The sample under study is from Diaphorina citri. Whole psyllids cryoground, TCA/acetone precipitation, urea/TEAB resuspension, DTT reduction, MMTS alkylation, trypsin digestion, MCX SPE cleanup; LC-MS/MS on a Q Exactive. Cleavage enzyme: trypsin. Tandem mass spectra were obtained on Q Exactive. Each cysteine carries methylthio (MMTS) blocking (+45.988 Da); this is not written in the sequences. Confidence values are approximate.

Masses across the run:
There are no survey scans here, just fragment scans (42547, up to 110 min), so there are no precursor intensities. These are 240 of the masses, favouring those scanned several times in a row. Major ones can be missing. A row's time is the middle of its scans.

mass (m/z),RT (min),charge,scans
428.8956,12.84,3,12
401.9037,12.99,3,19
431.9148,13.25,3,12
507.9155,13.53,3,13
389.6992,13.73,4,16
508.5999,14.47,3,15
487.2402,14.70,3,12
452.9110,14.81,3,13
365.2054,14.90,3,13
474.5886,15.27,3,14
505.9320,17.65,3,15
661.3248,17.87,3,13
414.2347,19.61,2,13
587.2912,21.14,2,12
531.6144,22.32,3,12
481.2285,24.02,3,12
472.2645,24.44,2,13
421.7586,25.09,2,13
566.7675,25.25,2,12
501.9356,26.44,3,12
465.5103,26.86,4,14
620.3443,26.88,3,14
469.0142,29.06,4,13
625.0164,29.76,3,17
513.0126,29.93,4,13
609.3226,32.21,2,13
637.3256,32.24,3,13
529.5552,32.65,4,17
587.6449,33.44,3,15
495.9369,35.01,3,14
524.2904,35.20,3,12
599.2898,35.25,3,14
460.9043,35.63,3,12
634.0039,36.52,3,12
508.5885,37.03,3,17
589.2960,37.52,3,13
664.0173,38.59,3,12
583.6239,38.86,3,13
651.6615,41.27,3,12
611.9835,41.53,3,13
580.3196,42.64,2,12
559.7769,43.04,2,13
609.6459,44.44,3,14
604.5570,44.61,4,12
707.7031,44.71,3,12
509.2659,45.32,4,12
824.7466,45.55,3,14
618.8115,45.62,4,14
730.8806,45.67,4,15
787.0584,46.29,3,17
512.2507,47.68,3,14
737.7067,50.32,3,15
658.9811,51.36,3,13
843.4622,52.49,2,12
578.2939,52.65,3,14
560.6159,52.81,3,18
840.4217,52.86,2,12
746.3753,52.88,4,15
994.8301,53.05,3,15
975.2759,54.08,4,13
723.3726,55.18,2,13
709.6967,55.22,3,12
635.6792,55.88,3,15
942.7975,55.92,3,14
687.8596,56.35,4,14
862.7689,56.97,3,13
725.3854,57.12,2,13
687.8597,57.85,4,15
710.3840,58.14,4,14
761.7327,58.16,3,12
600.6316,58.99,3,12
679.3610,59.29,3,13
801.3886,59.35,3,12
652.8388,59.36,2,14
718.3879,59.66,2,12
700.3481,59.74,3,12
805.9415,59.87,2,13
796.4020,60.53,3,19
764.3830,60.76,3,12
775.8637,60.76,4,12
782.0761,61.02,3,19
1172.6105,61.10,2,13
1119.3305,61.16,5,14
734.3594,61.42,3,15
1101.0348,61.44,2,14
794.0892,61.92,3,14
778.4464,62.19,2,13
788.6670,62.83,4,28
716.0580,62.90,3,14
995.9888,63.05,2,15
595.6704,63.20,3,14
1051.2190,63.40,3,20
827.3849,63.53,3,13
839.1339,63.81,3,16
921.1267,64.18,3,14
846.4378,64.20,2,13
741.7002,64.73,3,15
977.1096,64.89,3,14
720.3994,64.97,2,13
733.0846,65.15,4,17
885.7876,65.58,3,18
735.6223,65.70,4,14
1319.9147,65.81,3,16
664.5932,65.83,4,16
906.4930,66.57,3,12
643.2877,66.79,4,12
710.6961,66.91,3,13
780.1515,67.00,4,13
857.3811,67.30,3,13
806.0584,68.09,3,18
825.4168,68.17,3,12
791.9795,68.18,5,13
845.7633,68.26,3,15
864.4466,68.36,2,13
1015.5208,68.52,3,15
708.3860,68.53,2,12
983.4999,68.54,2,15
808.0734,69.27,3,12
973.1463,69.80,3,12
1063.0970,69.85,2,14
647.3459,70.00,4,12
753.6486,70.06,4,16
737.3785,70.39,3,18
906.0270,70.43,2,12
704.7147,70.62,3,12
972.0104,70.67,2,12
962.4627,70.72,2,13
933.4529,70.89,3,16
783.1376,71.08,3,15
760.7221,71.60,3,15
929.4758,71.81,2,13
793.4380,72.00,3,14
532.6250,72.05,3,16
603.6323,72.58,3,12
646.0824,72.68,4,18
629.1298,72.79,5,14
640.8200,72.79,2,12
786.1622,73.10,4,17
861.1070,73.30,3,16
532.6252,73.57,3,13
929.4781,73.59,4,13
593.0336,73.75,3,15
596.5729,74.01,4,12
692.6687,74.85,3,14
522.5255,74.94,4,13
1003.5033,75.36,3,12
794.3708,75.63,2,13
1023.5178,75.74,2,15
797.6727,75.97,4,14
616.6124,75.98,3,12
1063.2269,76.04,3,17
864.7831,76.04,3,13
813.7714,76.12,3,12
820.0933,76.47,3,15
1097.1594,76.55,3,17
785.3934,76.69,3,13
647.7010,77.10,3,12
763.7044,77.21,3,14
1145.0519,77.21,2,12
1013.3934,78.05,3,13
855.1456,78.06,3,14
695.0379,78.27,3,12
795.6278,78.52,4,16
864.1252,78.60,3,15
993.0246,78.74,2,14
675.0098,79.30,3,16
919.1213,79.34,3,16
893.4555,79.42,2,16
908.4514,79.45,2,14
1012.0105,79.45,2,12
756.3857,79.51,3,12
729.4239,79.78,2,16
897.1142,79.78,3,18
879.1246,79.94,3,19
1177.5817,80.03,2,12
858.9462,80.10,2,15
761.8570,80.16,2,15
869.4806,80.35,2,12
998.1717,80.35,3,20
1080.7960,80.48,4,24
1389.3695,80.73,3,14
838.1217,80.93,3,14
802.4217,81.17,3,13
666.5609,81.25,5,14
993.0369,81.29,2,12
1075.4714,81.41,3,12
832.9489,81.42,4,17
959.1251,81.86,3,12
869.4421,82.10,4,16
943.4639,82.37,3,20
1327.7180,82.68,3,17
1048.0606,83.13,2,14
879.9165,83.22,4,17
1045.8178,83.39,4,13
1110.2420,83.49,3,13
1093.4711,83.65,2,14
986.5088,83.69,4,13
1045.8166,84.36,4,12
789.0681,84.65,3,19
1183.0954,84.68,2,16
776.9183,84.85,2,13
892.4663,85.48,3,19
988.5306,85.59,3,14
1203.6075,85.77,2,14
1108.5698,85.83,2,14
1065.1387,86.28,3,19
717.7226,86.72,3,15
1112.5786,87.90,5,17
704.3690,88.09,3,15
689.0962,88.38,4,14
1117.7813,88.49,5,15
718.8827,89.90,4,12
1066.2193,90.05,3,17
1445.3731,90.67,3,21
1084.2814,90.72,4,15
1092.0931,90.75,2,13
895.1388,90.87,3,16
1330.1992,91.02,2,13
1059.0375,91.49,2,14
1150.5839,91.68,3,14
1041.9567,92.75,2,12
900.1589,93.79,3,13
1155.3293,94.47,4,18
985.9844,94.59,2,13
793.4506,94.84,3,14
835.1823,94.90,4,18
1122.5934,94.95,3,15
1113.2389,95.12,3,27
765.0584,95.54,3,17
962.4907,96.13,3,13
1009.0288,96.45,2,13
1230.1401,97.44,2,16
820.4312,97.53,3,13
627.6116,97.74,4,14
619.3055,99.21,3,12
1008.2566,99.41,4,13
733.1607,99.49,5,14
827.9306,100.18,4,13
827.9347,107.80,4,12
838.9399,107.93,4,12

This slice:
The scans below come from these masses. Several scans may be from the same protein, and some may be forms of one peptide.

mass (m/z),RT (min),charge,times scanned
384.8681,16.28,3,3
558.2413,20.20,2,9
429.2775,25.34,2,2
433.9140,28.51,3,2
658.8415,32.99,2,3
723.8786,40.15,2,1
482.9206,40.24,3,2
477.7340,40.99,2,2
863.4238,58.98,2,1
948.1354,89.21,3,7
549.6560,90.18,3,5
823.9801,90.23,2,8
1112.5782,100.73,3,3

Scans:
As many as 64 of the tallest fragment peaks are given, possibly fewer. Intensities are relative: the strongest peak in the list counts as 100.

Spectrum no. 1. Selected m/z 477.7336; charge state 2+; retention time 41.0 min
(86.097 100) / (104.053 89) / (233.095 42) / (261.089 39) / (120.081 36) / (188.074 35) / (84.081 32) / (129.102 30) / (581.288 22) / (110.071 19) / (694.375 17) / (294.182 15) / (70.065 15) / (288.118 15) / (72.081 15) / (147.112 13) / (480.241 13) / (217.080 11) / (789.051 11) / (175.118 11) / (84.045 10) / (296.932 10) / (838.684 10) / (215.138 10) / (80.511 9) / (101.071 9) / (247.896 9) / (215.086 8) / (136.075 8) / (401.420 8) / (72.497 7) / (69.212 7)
Match: MEITDAFK
Est. probability: 99%
Could also be: nothing close
Assignments: Imm-L/I 86.097; Imm-M 104.053; a2 233.095; b2 261.089; Imm-F 120.081; Imm-K-NH3 84.081; y1-H2O 129.102; y5 581.288; y6 694.375; y2 294.182; internal TDA 288.118; y1 147.112; y4 480.241; internal TD 217.080; Imm-E-H2O 84.045; internal IT 215.138

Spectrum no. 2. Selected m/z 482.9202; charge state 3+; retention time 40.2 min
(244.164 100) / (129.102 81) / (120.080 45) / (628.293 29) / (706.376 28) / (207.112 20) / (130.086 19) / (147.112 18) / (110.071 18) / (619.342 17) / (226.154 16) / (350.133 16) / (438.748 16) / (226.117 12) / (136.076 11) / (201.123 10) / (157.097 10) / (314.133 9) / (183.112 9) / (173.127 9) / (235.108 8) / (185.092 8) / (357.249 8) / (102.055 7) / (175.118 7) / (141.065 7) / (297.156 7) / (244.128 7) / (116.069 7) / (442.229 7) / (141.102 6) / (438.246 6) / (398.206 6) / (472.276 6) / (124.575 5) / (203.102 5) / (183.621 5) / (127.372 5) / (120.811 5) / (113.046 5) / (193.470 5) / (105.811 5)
Match: ADKPTDISFDIPK
Est. probability: 99%
Could also be: nothing close
Assignments: y2 244.164; y1-H2O 129.102; Imm-F 120.080; b6 628.293; y6 706.376; internal SF-CO 207.112; y1-NH3 130.086; y1 147.112; y5 619.342; y2-H2O 226.154; internal SFD 350.133; internal IS 201.123; internal PTD 314.133; internal IS-H2O 183.112; internal IS-CO 173.127; internal SF 235.108; y3 357.249; b3-H2O 297.156; internal DK 244.128; internal DKPT 442.229; y4 472.276

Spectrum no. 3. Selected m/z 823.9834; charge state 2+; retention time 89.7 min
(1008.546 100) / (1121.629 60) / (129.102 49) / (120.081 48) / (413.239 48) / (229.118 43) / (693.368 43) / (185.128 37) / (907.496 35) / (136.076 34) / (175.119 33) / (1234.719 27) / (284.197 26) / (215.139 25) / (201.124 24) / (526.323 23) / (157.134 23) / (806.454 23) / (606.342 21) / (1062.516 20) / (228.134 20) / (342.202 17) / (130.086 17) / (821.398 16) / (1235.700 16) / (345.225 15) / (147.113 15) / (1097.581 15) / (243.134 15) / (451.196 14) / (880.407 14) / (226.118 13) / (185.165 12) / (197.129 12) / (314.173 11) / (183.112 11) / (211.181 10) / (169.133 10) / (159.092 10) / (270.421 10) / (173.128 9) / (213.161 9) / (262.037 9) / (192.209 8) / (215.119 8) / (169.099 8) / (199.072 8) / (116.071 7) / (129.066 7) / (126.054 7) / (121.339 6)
Match: ALVEILTTLSNFGIR
Est. probability: 90%
Could also be: nothing close
Assignments: y9 1008.546; y10 1121.629; Imm-F 120.081; b4 413.239; internal VE 229.118; y6 693.368; b2 185.128; y8 907.496; y1 175.119; y11 1234.719; b3 284.197; internal LT 215.139; internal LS 201.124; b5 526.323; a2 157.134; y7 806.454; internal LVE 342.202; y3 345.225; internal EI 243.134; internal LV-CO 185.165; internal LT-H2O 197.129; internal LS-H2O 183.112; internal LS-CO 173.128; internal LV 213.161

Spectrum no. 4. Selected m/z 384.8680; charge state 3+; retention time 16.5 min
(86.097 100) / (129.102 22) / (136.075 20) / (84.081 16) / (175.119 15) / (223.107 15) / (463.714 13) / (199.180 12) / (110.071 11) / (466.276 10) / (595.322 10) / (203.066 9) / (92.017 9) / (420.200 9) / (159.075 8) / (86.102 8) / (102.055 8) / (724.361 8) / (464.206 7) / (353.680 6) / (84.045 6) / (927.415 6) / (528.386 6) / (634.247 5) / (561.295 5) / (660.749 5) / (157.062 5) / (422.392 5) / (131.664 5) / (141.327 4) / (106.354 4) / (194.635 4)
Match: LLSDEEYKR
Est. probability: 99%
Could also be: nothing close
Assignments: Imm-L/I 86.097; Imm-Y 136.075; Imm-K-NH3 84.081; y1 175.119; y7++ 463.714; a2 199.180; y3 466.276; y4 595.322; internal SD 203.066; y6++ 420.200; Imm-E 102.055; y5 724.361; y5-H2O++ 353.680; Imm-E-H2O 84.045

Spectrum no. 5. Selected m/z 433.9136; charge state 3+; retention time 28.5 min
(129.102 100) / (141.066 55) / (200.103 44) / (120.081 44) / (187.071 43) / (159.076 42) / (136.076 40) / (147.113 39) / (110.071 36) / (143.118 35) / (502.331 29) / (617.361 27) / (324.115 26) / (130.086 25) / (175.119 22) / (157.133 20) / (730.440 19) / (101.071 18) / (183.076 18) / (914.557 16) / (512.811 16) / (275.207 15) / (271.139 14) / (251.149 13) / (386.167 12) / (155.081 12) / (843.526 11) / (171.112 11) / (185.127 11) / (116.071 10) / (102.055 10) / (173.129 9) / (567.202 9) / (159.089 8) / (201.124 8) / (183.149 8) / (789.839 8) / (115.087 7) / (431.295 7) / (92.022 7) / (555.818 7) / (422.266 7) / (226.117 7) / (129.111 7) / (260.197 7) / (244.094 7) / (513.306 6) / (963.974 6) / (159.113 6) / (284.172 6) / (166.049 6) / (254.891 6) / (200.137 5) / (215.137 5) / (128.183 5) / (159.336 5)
Match: ADAQALLDAGVKK
Est. probability: 99%
Could also be: nothing close
Assignments: y1-H2O 129.102; b2 187.071; a2 159.076; y1 147.113; y5 502.331; y6 617.361; y1-NH3 130.086; y7 730.440; Imm-Q 101.071; y9 914.557; y10-H2O++ 512.811; y2 275.207; internal AQA 271.139; b4 386.167; y8 843.526; y4 431.295; y8++ 422.266; internal DAG 244.094; y10-NH3++ 513.306

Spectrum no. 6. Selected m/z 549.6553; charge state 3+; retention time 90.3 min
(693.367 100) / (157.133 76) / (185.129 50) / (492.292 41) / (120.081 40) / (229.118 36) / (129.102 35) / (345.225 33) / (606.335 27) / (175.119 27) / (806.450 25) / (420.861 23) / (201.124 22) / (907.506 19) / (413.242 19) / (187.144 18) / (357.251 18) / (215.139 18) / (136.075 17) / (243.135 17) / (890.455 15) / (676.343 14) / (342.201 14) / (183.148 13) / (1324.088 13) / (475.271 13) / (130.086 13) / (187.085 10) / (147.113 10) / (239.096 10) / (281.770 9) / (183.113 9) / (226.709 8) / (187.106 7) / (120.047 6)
The same neutral mass as scan 3, in a different charge state. Recurring here: that scan's b2, b4, y1, y3, y6, y7 and y8.
Match: ALVEILTTLSNFGIR
Est. probability: 99%
Could also be: nothing close
Assignments: y6 693.367; a2 157.133; b2 185.129; y4 492.292; Imm-F 120.081; internal VE 229.118; y3 345.225; y5 606.335; y1 175.119; y7 806.450; internal LS 201.124; y8 907.506; b4 413.242; internal LT-CO 187.144; internal LT 215.139; internal EI 243.135; y6-NH3 676.343; internal LVE 342.201; y4-NH3 475.271; internal LS-H2O 183.113

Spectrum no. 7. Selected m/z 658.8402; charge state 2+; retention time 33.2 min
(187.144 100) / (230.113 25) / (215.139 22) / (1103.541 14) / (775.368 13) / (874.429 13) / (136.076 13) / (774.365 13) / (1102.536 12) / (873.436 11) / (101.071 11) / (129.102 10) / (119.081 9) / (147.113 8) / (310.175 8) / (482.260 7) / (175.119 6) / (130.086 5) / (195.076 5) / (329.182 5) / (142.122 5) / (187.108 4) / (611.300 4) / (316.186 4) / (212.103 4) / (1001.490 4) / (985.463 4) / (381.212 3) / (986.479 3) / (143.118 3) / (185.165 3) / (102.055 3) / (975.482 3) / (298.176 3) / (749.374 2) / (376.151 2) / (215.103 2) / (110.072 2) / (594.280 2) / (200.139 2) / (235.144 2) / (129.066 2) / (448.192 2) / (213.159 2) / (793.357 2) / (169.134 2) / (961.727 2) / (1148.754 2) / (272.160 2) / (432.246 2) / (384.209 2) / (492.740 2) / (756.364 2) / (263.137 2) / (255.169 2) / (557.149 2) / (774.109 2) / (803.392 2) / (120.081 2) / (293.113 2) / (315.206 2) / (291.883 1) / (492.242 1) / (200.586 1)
Match: TITQVYETAYK
Est. probability: 99%
Could also be: nothing close
Assignments: a2 187.144; internal TQ 230.113; b2 215.139; y9 iso1 1103.541; Imm-Y 136.076; y6 774.365; y9 1102.536; y7 873.436; Imm-Q 101.071; y1-H2O 129.102; y1 147.113; y2 310.175; y4 482.260; y1-NH3 130.086; internal TQV 329.182; y5 611.300; b3 316.186; internal TQ-H2O 212.103; y8 1001.490; y3 381.212; Imm-E 102.055; b3-H2O 298.176; y5-NH3 594.280; internal VY-CO 235.144; y8-NH3++ 492.740; internal VY 263.137; internal YE 293.113; y8-H2O++ 492.242

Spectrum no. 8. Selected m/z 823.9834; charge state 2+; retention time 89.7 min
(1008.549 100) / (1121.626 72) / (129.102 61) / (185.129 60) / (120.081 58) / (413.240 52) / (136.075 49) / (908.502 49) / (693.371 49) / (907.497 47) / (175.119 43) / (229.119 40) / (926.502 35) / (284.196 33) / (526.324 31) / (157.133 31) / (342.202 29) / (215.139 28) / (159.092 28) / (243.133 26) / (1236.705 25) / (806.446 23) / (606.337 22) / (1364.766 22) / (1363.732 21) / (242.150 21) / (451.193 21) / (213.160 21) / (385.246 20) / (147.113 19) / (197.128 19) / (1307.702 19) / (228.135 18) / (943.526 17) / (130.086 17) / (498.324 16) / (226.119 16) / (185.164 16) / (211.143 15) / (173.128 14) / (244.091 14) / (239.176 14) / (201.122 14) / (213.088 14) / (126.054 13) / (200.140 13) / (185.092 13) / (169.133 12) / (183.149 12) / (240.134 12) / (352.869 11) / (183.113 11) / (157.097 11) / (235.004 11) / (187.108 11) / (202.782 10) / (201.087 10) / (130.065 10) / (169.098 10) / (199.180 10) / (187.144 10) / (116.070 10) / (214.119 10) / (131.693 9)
Same precursor as scan 3 and at about the same time. Shared peaks include that scan's b4, b5, y1, y6, y7, y8, y9 and y10.
Match: ALVEILTTLSNFGIR
Est. probability: 90%
Could also be: nothing close
Assignments: y9 1008.549; y10 1121.626; b2 185.129; Imm-F 120.081; b4 413.240; y8 iso1 908.502; y6 693.371; y8 907.497; y1 175.119; internal VE 229.119; b3 284.196; b5 526.324; a2 157.133; internal LVE 342.202; internal LT 215.139; internal EI 243.133; y7 806.446; y5 606.337; internal LV 213.160; a4 385.246; internal LT-H2O 197.128; internal LV-CO 185.164; internal LS-CO 173.128; internal LS 201.122; internal LS-H2O 183.113; internal LT-CO 187.144

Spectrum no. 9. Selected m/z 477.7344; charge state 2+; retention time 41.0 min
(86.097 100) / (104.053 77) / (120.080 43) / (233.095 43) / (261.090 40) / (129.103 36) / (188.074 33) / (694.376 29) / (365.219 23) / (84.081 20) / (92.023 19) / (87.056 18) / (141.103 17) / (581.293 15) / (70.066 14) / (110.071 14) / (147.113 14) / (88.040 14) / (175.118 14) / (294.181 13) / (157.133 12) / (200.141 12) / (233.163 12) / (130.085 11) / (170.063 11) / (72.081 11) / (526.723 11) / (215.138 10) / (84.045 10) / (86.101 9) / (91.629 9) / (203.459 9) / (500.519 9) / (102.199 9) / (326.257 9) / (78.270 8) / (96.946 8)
The same precursor as scan 1 and at about the same time. Shared peaks include that scan's b2, y1, y2, y5 and y6.
Match: MEITDAFK
Est. probability: 99%
Could also be: nothing close
Assignments: Imm-L/I 86.097; Imm-M 104.053; Imm-F 120.080; a2 233.095; b2 261.090; y1-H2O 129.103; y6 694.376; y3 365.219; Imm-K-NH3 84.081; y5 581.293; y1 147.113; Imm-D 88.040; y2 294.181; y1-NH3 130.085; internal IT 215.138; Imm-E-H2O 84.045

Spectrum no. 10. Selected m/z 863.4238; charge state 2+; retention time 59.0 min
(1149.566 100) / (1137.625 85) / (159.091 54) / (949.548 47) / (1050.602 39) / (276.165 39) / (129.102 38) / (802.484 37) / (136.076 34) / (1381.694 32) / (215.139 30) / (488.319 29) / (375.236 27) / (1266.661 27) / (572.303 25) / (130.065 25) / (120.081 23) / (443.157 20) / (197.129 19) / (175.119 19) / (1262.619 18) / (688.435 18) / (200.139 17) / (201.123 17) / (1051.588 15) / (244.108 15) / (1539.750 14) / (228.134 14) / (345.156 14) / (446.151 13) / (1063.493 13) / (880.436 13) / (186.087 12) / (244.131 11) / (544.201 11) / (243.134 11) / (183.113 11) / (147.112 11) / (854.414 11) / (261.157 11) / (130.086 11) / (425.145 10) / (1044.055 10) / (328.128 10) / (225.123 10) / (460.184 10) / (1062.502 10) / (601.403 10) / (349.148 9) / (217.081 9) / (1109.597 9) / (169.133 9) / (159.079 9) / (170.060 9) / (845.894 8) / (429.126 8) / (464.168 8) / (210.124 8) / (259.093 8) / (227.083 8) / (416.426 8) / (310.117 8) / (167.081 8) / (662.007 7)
Match: WGTDESTFNSILVTR
Est. probability: 99%
Could also be: nothing close
Assignments: y10 1137.625; Imm-W 159.091; y8 949.548; y9 1050.602; y2 276.165; y7 802.484; y12 1381.694; y4 488.319; y3 375.236; y11 1266.661; Imm-F 120.081; y1 175.119; y6 688.435; internal SI 201.123; b2 244.108; y14 1539.750; b3 345.156; internal SI-H2O 183.113; precursor-H2O++ 854.414; b4 460.184; y5 601.403; internal FNS 349.148; internal TD 217.081

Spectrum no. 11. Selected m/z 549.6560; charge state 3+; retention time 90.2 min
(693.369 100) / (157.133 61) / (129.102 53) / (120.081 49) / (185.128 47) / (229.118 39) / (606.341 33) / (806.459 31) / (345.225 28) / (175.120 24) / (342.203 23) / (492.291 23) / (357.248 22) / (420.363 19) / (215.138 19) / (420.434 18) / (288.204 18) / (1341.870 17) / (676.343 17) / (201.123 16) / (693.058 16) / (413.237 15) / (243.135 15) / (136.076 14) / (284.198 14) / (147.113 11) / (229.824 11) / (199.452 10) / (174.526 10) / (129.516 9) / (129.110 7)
Same precursor as scan 6 and at about the same time. Recurring here: scan 6's b2, b4, y1, y3, y4, y5, y6 and y7.
Match: ALVEILTTLSNFGIR
Est. probability: 99%
Could also be: nothing close
Assignments: y6 693.369; a2 157.133; Imm-F 120.081; b2 185.128; internal VE 229.118; y5 606.341; y7 806.459; y3 345.225; y1 175.120; internal LVE 342.203; y4 492.291; internal LT 215.138; y2 288.204; y6-NH3 676.343; internal LS 201.123; b4 413.237; internal EI 243.135; b3 284.198

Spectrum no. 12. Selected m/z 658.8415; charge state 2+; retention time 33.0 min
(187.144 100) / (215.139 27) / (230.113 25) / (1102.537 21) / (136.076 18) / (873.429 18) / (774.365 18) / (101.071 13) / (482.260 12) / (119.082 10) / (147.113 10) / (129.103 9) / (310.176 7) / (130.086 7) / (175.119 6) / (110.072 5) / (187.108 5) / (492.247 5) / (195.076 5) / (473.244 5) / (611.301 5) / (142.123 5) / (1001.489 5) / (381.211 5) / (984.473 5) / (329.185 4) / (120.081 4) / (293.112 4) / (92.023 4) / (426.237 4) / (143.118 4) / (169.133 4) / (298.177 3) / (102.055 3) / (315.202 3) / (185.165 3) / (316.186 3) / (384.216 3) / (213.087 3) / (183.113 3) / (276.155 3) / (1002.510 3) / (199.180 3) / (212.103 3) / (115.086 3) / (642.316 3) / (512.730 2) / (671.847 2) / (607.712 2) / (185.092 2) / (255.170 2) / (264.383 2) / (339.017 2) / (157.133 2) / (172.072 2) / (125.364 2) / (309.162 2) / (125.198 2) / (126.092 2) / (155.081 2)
The same precursor as scan 7 and at about the same time. The peaks in common include that scan's y2, y3, y4, y5, y6, y7, y8 and y9.
Match: TITQVYETAYK
Est. probability: 99%
Could also be: nothing close
Assignments: a2 187.144; b2 215.139; internal TQ 230.113; y9 1102.537; Imm-Y 136.076; y7 873.429; y6 774.365; Imm-Q 101.071; y4 482.260; y1 147.113; y1-H2O 129.103; y2 310.176; y1-NH3 130.086; y8-H2O++ 492.247; y5 611.301; y8 1001.489; y3 381.211; y8-NH3 984.473; internal YE 293.112; b4-H2O 426.237; b3-H2O 298.177; Imm-E 102.055; b3 316.186; internal TQ-H2O 212.103

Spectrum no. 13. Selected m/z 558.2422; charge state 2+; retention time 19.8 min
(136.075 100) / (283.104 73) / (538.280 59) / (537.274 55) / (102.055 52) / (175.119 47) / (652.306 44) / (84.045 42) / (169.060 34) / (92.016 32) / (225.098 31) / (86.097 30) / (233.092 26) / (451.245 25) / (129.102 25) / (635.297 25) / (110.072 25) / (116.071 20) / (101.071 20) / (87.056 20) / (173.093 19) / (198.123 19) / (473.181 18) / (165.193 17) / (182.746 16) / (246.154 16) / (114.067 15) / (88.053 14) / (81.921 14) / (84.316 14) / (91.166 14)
Match: unidentified

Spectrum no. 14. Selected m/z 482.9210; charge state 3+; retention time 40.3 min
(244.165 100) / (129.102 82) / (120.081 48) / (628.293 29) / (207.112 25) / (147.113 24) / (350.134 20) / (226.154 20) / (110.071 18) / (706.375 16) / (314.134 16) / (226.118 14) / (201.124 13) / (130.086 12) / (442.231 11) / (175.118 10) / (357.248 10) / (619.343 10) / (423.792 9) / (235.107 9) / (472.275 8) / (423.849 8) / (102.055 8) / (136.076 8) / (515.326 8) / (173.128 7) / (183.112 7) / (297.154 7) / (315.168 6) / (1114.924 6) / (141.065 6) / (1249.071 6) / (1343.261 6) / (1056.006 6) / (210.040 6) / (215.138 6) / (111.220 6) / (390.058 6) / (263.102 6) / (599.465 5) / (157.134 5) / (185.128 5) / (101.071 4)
The same precursor as scan 2 and at about the same time. Recurring here: scan 2's b6, y1, y2, y3, y4, y5 and y6.
Match: ADKPTDISFDIPK
Est. probability: 99%
Could also be: nothing close
Assignments: y2 244.165; y1-H2O 129.102; Imm-F 120.081; b6 628.293; internal SF-CO 207.112; y1 147.113; internal SFD 350.134; y2-H2O 226.154; y6 706.375; internal PTD 314.134; internal IS 201.124; y1-NH3 130.086; internal DKPT 442.231; y3 357.248; y5 619.343; internal SF 235.107; y4 472.275; internal IS-CO 173.128; internal IS-H2O 183.112; b3-H2O 297.154; b3 315.168; internal FD 263.102

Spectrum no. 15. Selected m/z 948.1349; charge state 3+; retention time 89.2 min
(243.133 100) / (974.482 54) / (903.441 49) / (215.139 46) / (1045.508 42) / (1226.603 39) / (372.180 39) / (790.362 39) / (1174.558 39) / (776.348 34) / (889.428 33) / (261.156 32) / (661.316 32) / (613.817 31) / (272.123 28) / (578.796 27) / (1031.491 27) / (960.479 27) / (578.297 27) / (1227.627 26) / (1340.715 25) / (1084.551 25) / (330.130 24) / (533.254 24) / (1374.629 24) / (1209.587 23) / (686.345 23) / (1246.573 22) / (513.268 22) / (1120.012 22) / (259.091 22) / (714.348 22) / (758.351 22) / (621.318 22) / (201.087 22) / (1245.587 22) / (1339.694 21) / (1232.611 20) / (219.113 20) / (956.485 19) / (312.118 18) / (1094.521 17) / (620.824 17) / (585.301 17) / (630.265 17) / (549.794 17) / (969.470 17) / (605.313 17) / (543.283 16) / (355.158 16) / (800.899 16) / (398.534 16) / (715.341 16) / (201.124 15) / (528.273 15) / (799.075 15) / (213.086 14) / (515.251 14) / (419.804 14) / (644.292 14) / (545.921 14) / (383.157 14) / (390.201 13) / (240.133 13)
Match: not identified

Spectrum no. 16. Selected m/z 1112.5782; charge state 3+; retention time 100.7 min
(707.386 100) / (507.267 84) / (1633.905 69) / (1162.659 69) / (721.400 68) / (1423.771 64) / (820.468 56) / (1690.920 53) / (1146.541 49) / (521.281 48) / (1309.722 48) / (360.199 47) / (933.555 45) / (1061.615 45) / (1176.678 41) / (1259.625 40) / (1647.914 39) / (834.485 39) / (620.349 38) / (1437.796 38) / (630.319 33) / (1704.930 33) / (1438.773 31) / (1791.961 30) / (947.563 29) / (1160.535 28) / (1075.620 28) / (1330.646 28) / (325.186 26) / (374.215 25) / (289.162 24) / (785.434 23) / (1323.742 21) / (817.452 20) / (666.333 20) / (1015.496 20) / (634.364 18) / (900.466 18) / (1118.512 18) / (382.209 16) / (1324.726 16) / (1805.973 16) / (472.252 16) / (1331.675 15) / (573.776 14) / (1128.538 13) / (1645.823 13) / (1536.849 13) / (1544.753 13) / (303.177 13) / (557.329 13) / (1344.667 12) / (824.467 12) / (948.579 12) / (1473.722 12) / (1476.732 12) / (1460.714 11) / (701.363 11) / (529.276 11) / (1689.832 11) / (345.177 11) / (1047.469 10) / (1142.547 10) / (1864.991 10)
Match: none found

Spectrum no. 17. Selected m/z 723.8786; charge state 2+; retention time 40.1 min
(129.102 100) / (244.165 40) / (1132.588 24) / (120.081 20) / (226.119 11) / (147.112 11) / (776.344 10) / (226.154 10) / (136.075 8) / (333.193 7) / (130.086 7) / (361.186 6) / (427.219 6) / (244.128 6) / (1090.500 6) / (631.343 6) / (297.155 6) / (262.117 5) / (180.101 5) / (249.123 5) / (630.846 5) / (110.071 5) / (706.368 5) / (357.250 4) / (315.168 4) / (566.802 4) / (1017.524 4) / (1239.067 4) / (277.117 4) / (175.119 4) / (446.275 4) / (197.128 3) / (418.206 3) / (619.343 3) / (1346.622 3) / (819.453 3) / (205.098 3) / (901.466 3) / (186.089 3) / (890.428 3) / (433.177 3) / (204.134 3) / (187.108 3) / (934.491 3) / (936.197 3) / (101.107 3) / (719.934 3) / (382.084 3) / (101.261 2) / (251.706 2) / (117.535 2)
The same neutral mass as scan 14, in a different charge state and at about the same time. Shared peaks include scan 14's b3, y1, y2, y3, y5 and y6.
Match: ADKPTDISFDIPK
Est. probability: 99%
Could also be: nothing close
Assignments: y1-H2O 129.102; y2 244.165; y10 1132.588; Imm-F 120.081; y1 147.112; y2-H2O 226.154; y1-NH3 130.086; internal PTDI 427.219; b10 1090.500; y11++ iso1 631.343; b3-H2O 297.155; y11++ 630.846; y6 706.368; y3 357.250; b3 315.168; y10++ 566.802; y9-H2O 1017.524; y5 619.343; y7 819.453; y8 934.491; Imm-K 101.107

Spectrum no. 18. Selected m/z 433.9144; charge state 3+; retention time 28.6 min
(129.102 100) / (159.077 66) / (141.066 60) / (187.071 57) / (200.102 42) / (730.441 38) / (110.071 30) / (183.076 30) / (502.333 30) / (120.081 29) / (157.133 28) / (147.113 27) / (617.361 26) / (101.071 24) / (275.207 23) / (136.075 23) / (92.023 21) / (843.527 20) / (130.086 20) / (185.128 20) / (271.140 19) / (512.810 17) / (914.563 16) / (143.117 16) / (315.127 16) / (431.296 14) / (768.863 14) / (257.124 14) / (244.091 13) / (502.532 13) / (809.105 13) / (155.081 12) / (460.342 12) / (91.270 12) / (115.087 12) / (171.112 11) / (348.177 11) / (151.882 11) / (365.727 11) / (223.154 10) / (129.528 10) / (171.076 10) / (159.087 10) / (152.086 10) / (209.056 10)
Same precursor as scan 5 and at about the same time. The peaks in common include scan 5's y1, y2, y4, y5, y6, y7, y8 and y9.
Match: ADAQALLDAGVKK
Est. probability: 99%
Could also be: nothing close
Assignments: y1-H2O 129.102; a2 159.077; b2 187.071; y7 730.441; y5 502.333; y1 147.113; y6 617.361; Imm-Q 101.071; y2 275.207; y8 843.527; y1-NH3 130.086; internal AQA 271.140; y10-H2O++ 512.810; y9 914.563; internal DAQ 315.127; y4 431.296; internal DAG 244.091; y7++ 365.727

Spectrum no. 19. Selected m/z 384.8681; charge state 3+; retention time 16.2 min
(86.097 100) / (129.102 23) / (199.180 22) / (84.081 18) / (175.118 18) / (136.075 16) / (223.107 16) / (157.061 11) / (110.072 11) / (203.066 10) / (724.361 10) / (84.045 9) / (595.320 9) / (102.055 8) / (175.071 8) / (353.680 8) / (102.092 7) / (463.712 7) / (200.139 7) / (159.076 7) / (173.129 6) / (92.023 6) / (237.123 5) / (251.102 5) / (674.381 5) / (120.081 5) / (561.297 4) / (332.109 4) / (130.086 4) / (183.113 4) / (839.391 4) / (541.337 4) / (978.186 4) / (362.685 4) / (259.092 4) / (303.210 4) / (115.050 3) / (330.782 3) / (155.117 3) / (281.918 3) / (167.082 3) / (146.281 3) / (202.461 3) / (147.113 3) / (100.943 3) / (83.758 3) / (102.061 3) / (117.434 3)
Same precursor as scan 4 and at about the same time. Recurring here: scan 4's y1, y4, y5 and y7++.
Match: LLSDEEYKR
Est. probability: 99%
Could also be: nothing close
Assignments: Imm-L/I 86.097; a2 199.180; Imm-K-NH3 84.081; y1 175.118; Imm-Y 136.075; internal SD 203.066; y5 724.361; Imm-E-H2O 84.045; y4 595.320; Imm-E 102.055; internal SD-CO 175.071; y5-H2O++ 353.680; y7++ 463.712; internal SDE 332.109; y6 839.391; y5++ 362.685; internal EE 259.092; y2 303.210

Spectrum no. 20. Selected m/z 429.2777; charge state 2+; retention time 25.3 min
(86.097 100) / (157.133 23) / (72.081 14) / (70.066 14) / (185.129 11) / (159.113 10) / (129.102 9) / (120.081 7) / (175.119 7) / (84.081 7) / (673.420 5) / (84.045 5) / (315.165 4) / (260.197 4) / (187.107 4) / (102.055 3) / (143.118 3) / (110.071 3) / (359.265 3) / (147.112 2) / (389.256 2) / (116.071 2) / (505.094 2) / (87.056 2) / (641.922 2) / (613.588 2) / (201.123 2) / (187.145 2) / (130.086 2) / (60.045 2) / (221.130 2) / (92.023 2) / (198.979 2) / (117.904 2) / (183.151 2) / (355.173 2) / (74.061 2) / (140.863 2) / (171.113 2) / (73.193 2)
Match: unidentified

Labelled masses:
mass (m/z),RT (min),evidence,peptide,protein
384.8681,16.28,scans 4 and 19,LLSDEEYKR,Galactokinase-like (A0A3Q0JCF3)
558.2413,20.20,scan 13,unassigned,-
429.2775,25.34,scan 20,unassigned,-
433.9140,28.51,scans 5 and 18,ADAQALLDAGVKK,Annexin (A0A3Q0JD94)
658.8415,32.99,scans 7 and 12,TITQVYETAYK,Annexin (A0A3Q0JD94)
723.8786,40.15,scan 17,ADKPTDISFDIPK,Galactokinase-like (A0A3Q0JCF3)
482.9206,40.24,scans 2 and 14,ADKPTDISFDIPK,Galactokinase-like (A0A3Q0JCF3)
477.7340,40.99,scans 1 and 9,MEITDAFK,Annexin (A0A3Q0JD94)
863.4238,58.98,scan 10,WGTDESTFNSILVTR,Annexin (A0A3Q0JD94)
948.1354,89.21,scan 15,unassigned,-
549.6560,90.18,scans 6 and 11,ALVEILTTLSNFGIR,Annexin (A0A3Q0JD94)
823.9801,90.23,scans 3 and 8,ALVEILTTLSNFGIR,Annexin (A0A3Q0JD94)
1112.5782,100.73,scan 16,unassigned,-

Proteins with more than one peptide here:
- Scans 1, 3, 5, 6, 7, 8, 9, 10, 11, 12 and 18: 5 peptides of Annexin (LOC103519073, A0A3Q0JD94). These scans cover residues 20-27, 78-103 and 143-170 of its 286 residues.
- Scans 2, 4, 14, 17 and 19: 2 peptides of Galactokinase-like (LOC103516117, A0A3Q0JCF3). These scans cover residues 33-45 and 225-233 of its 358 residues.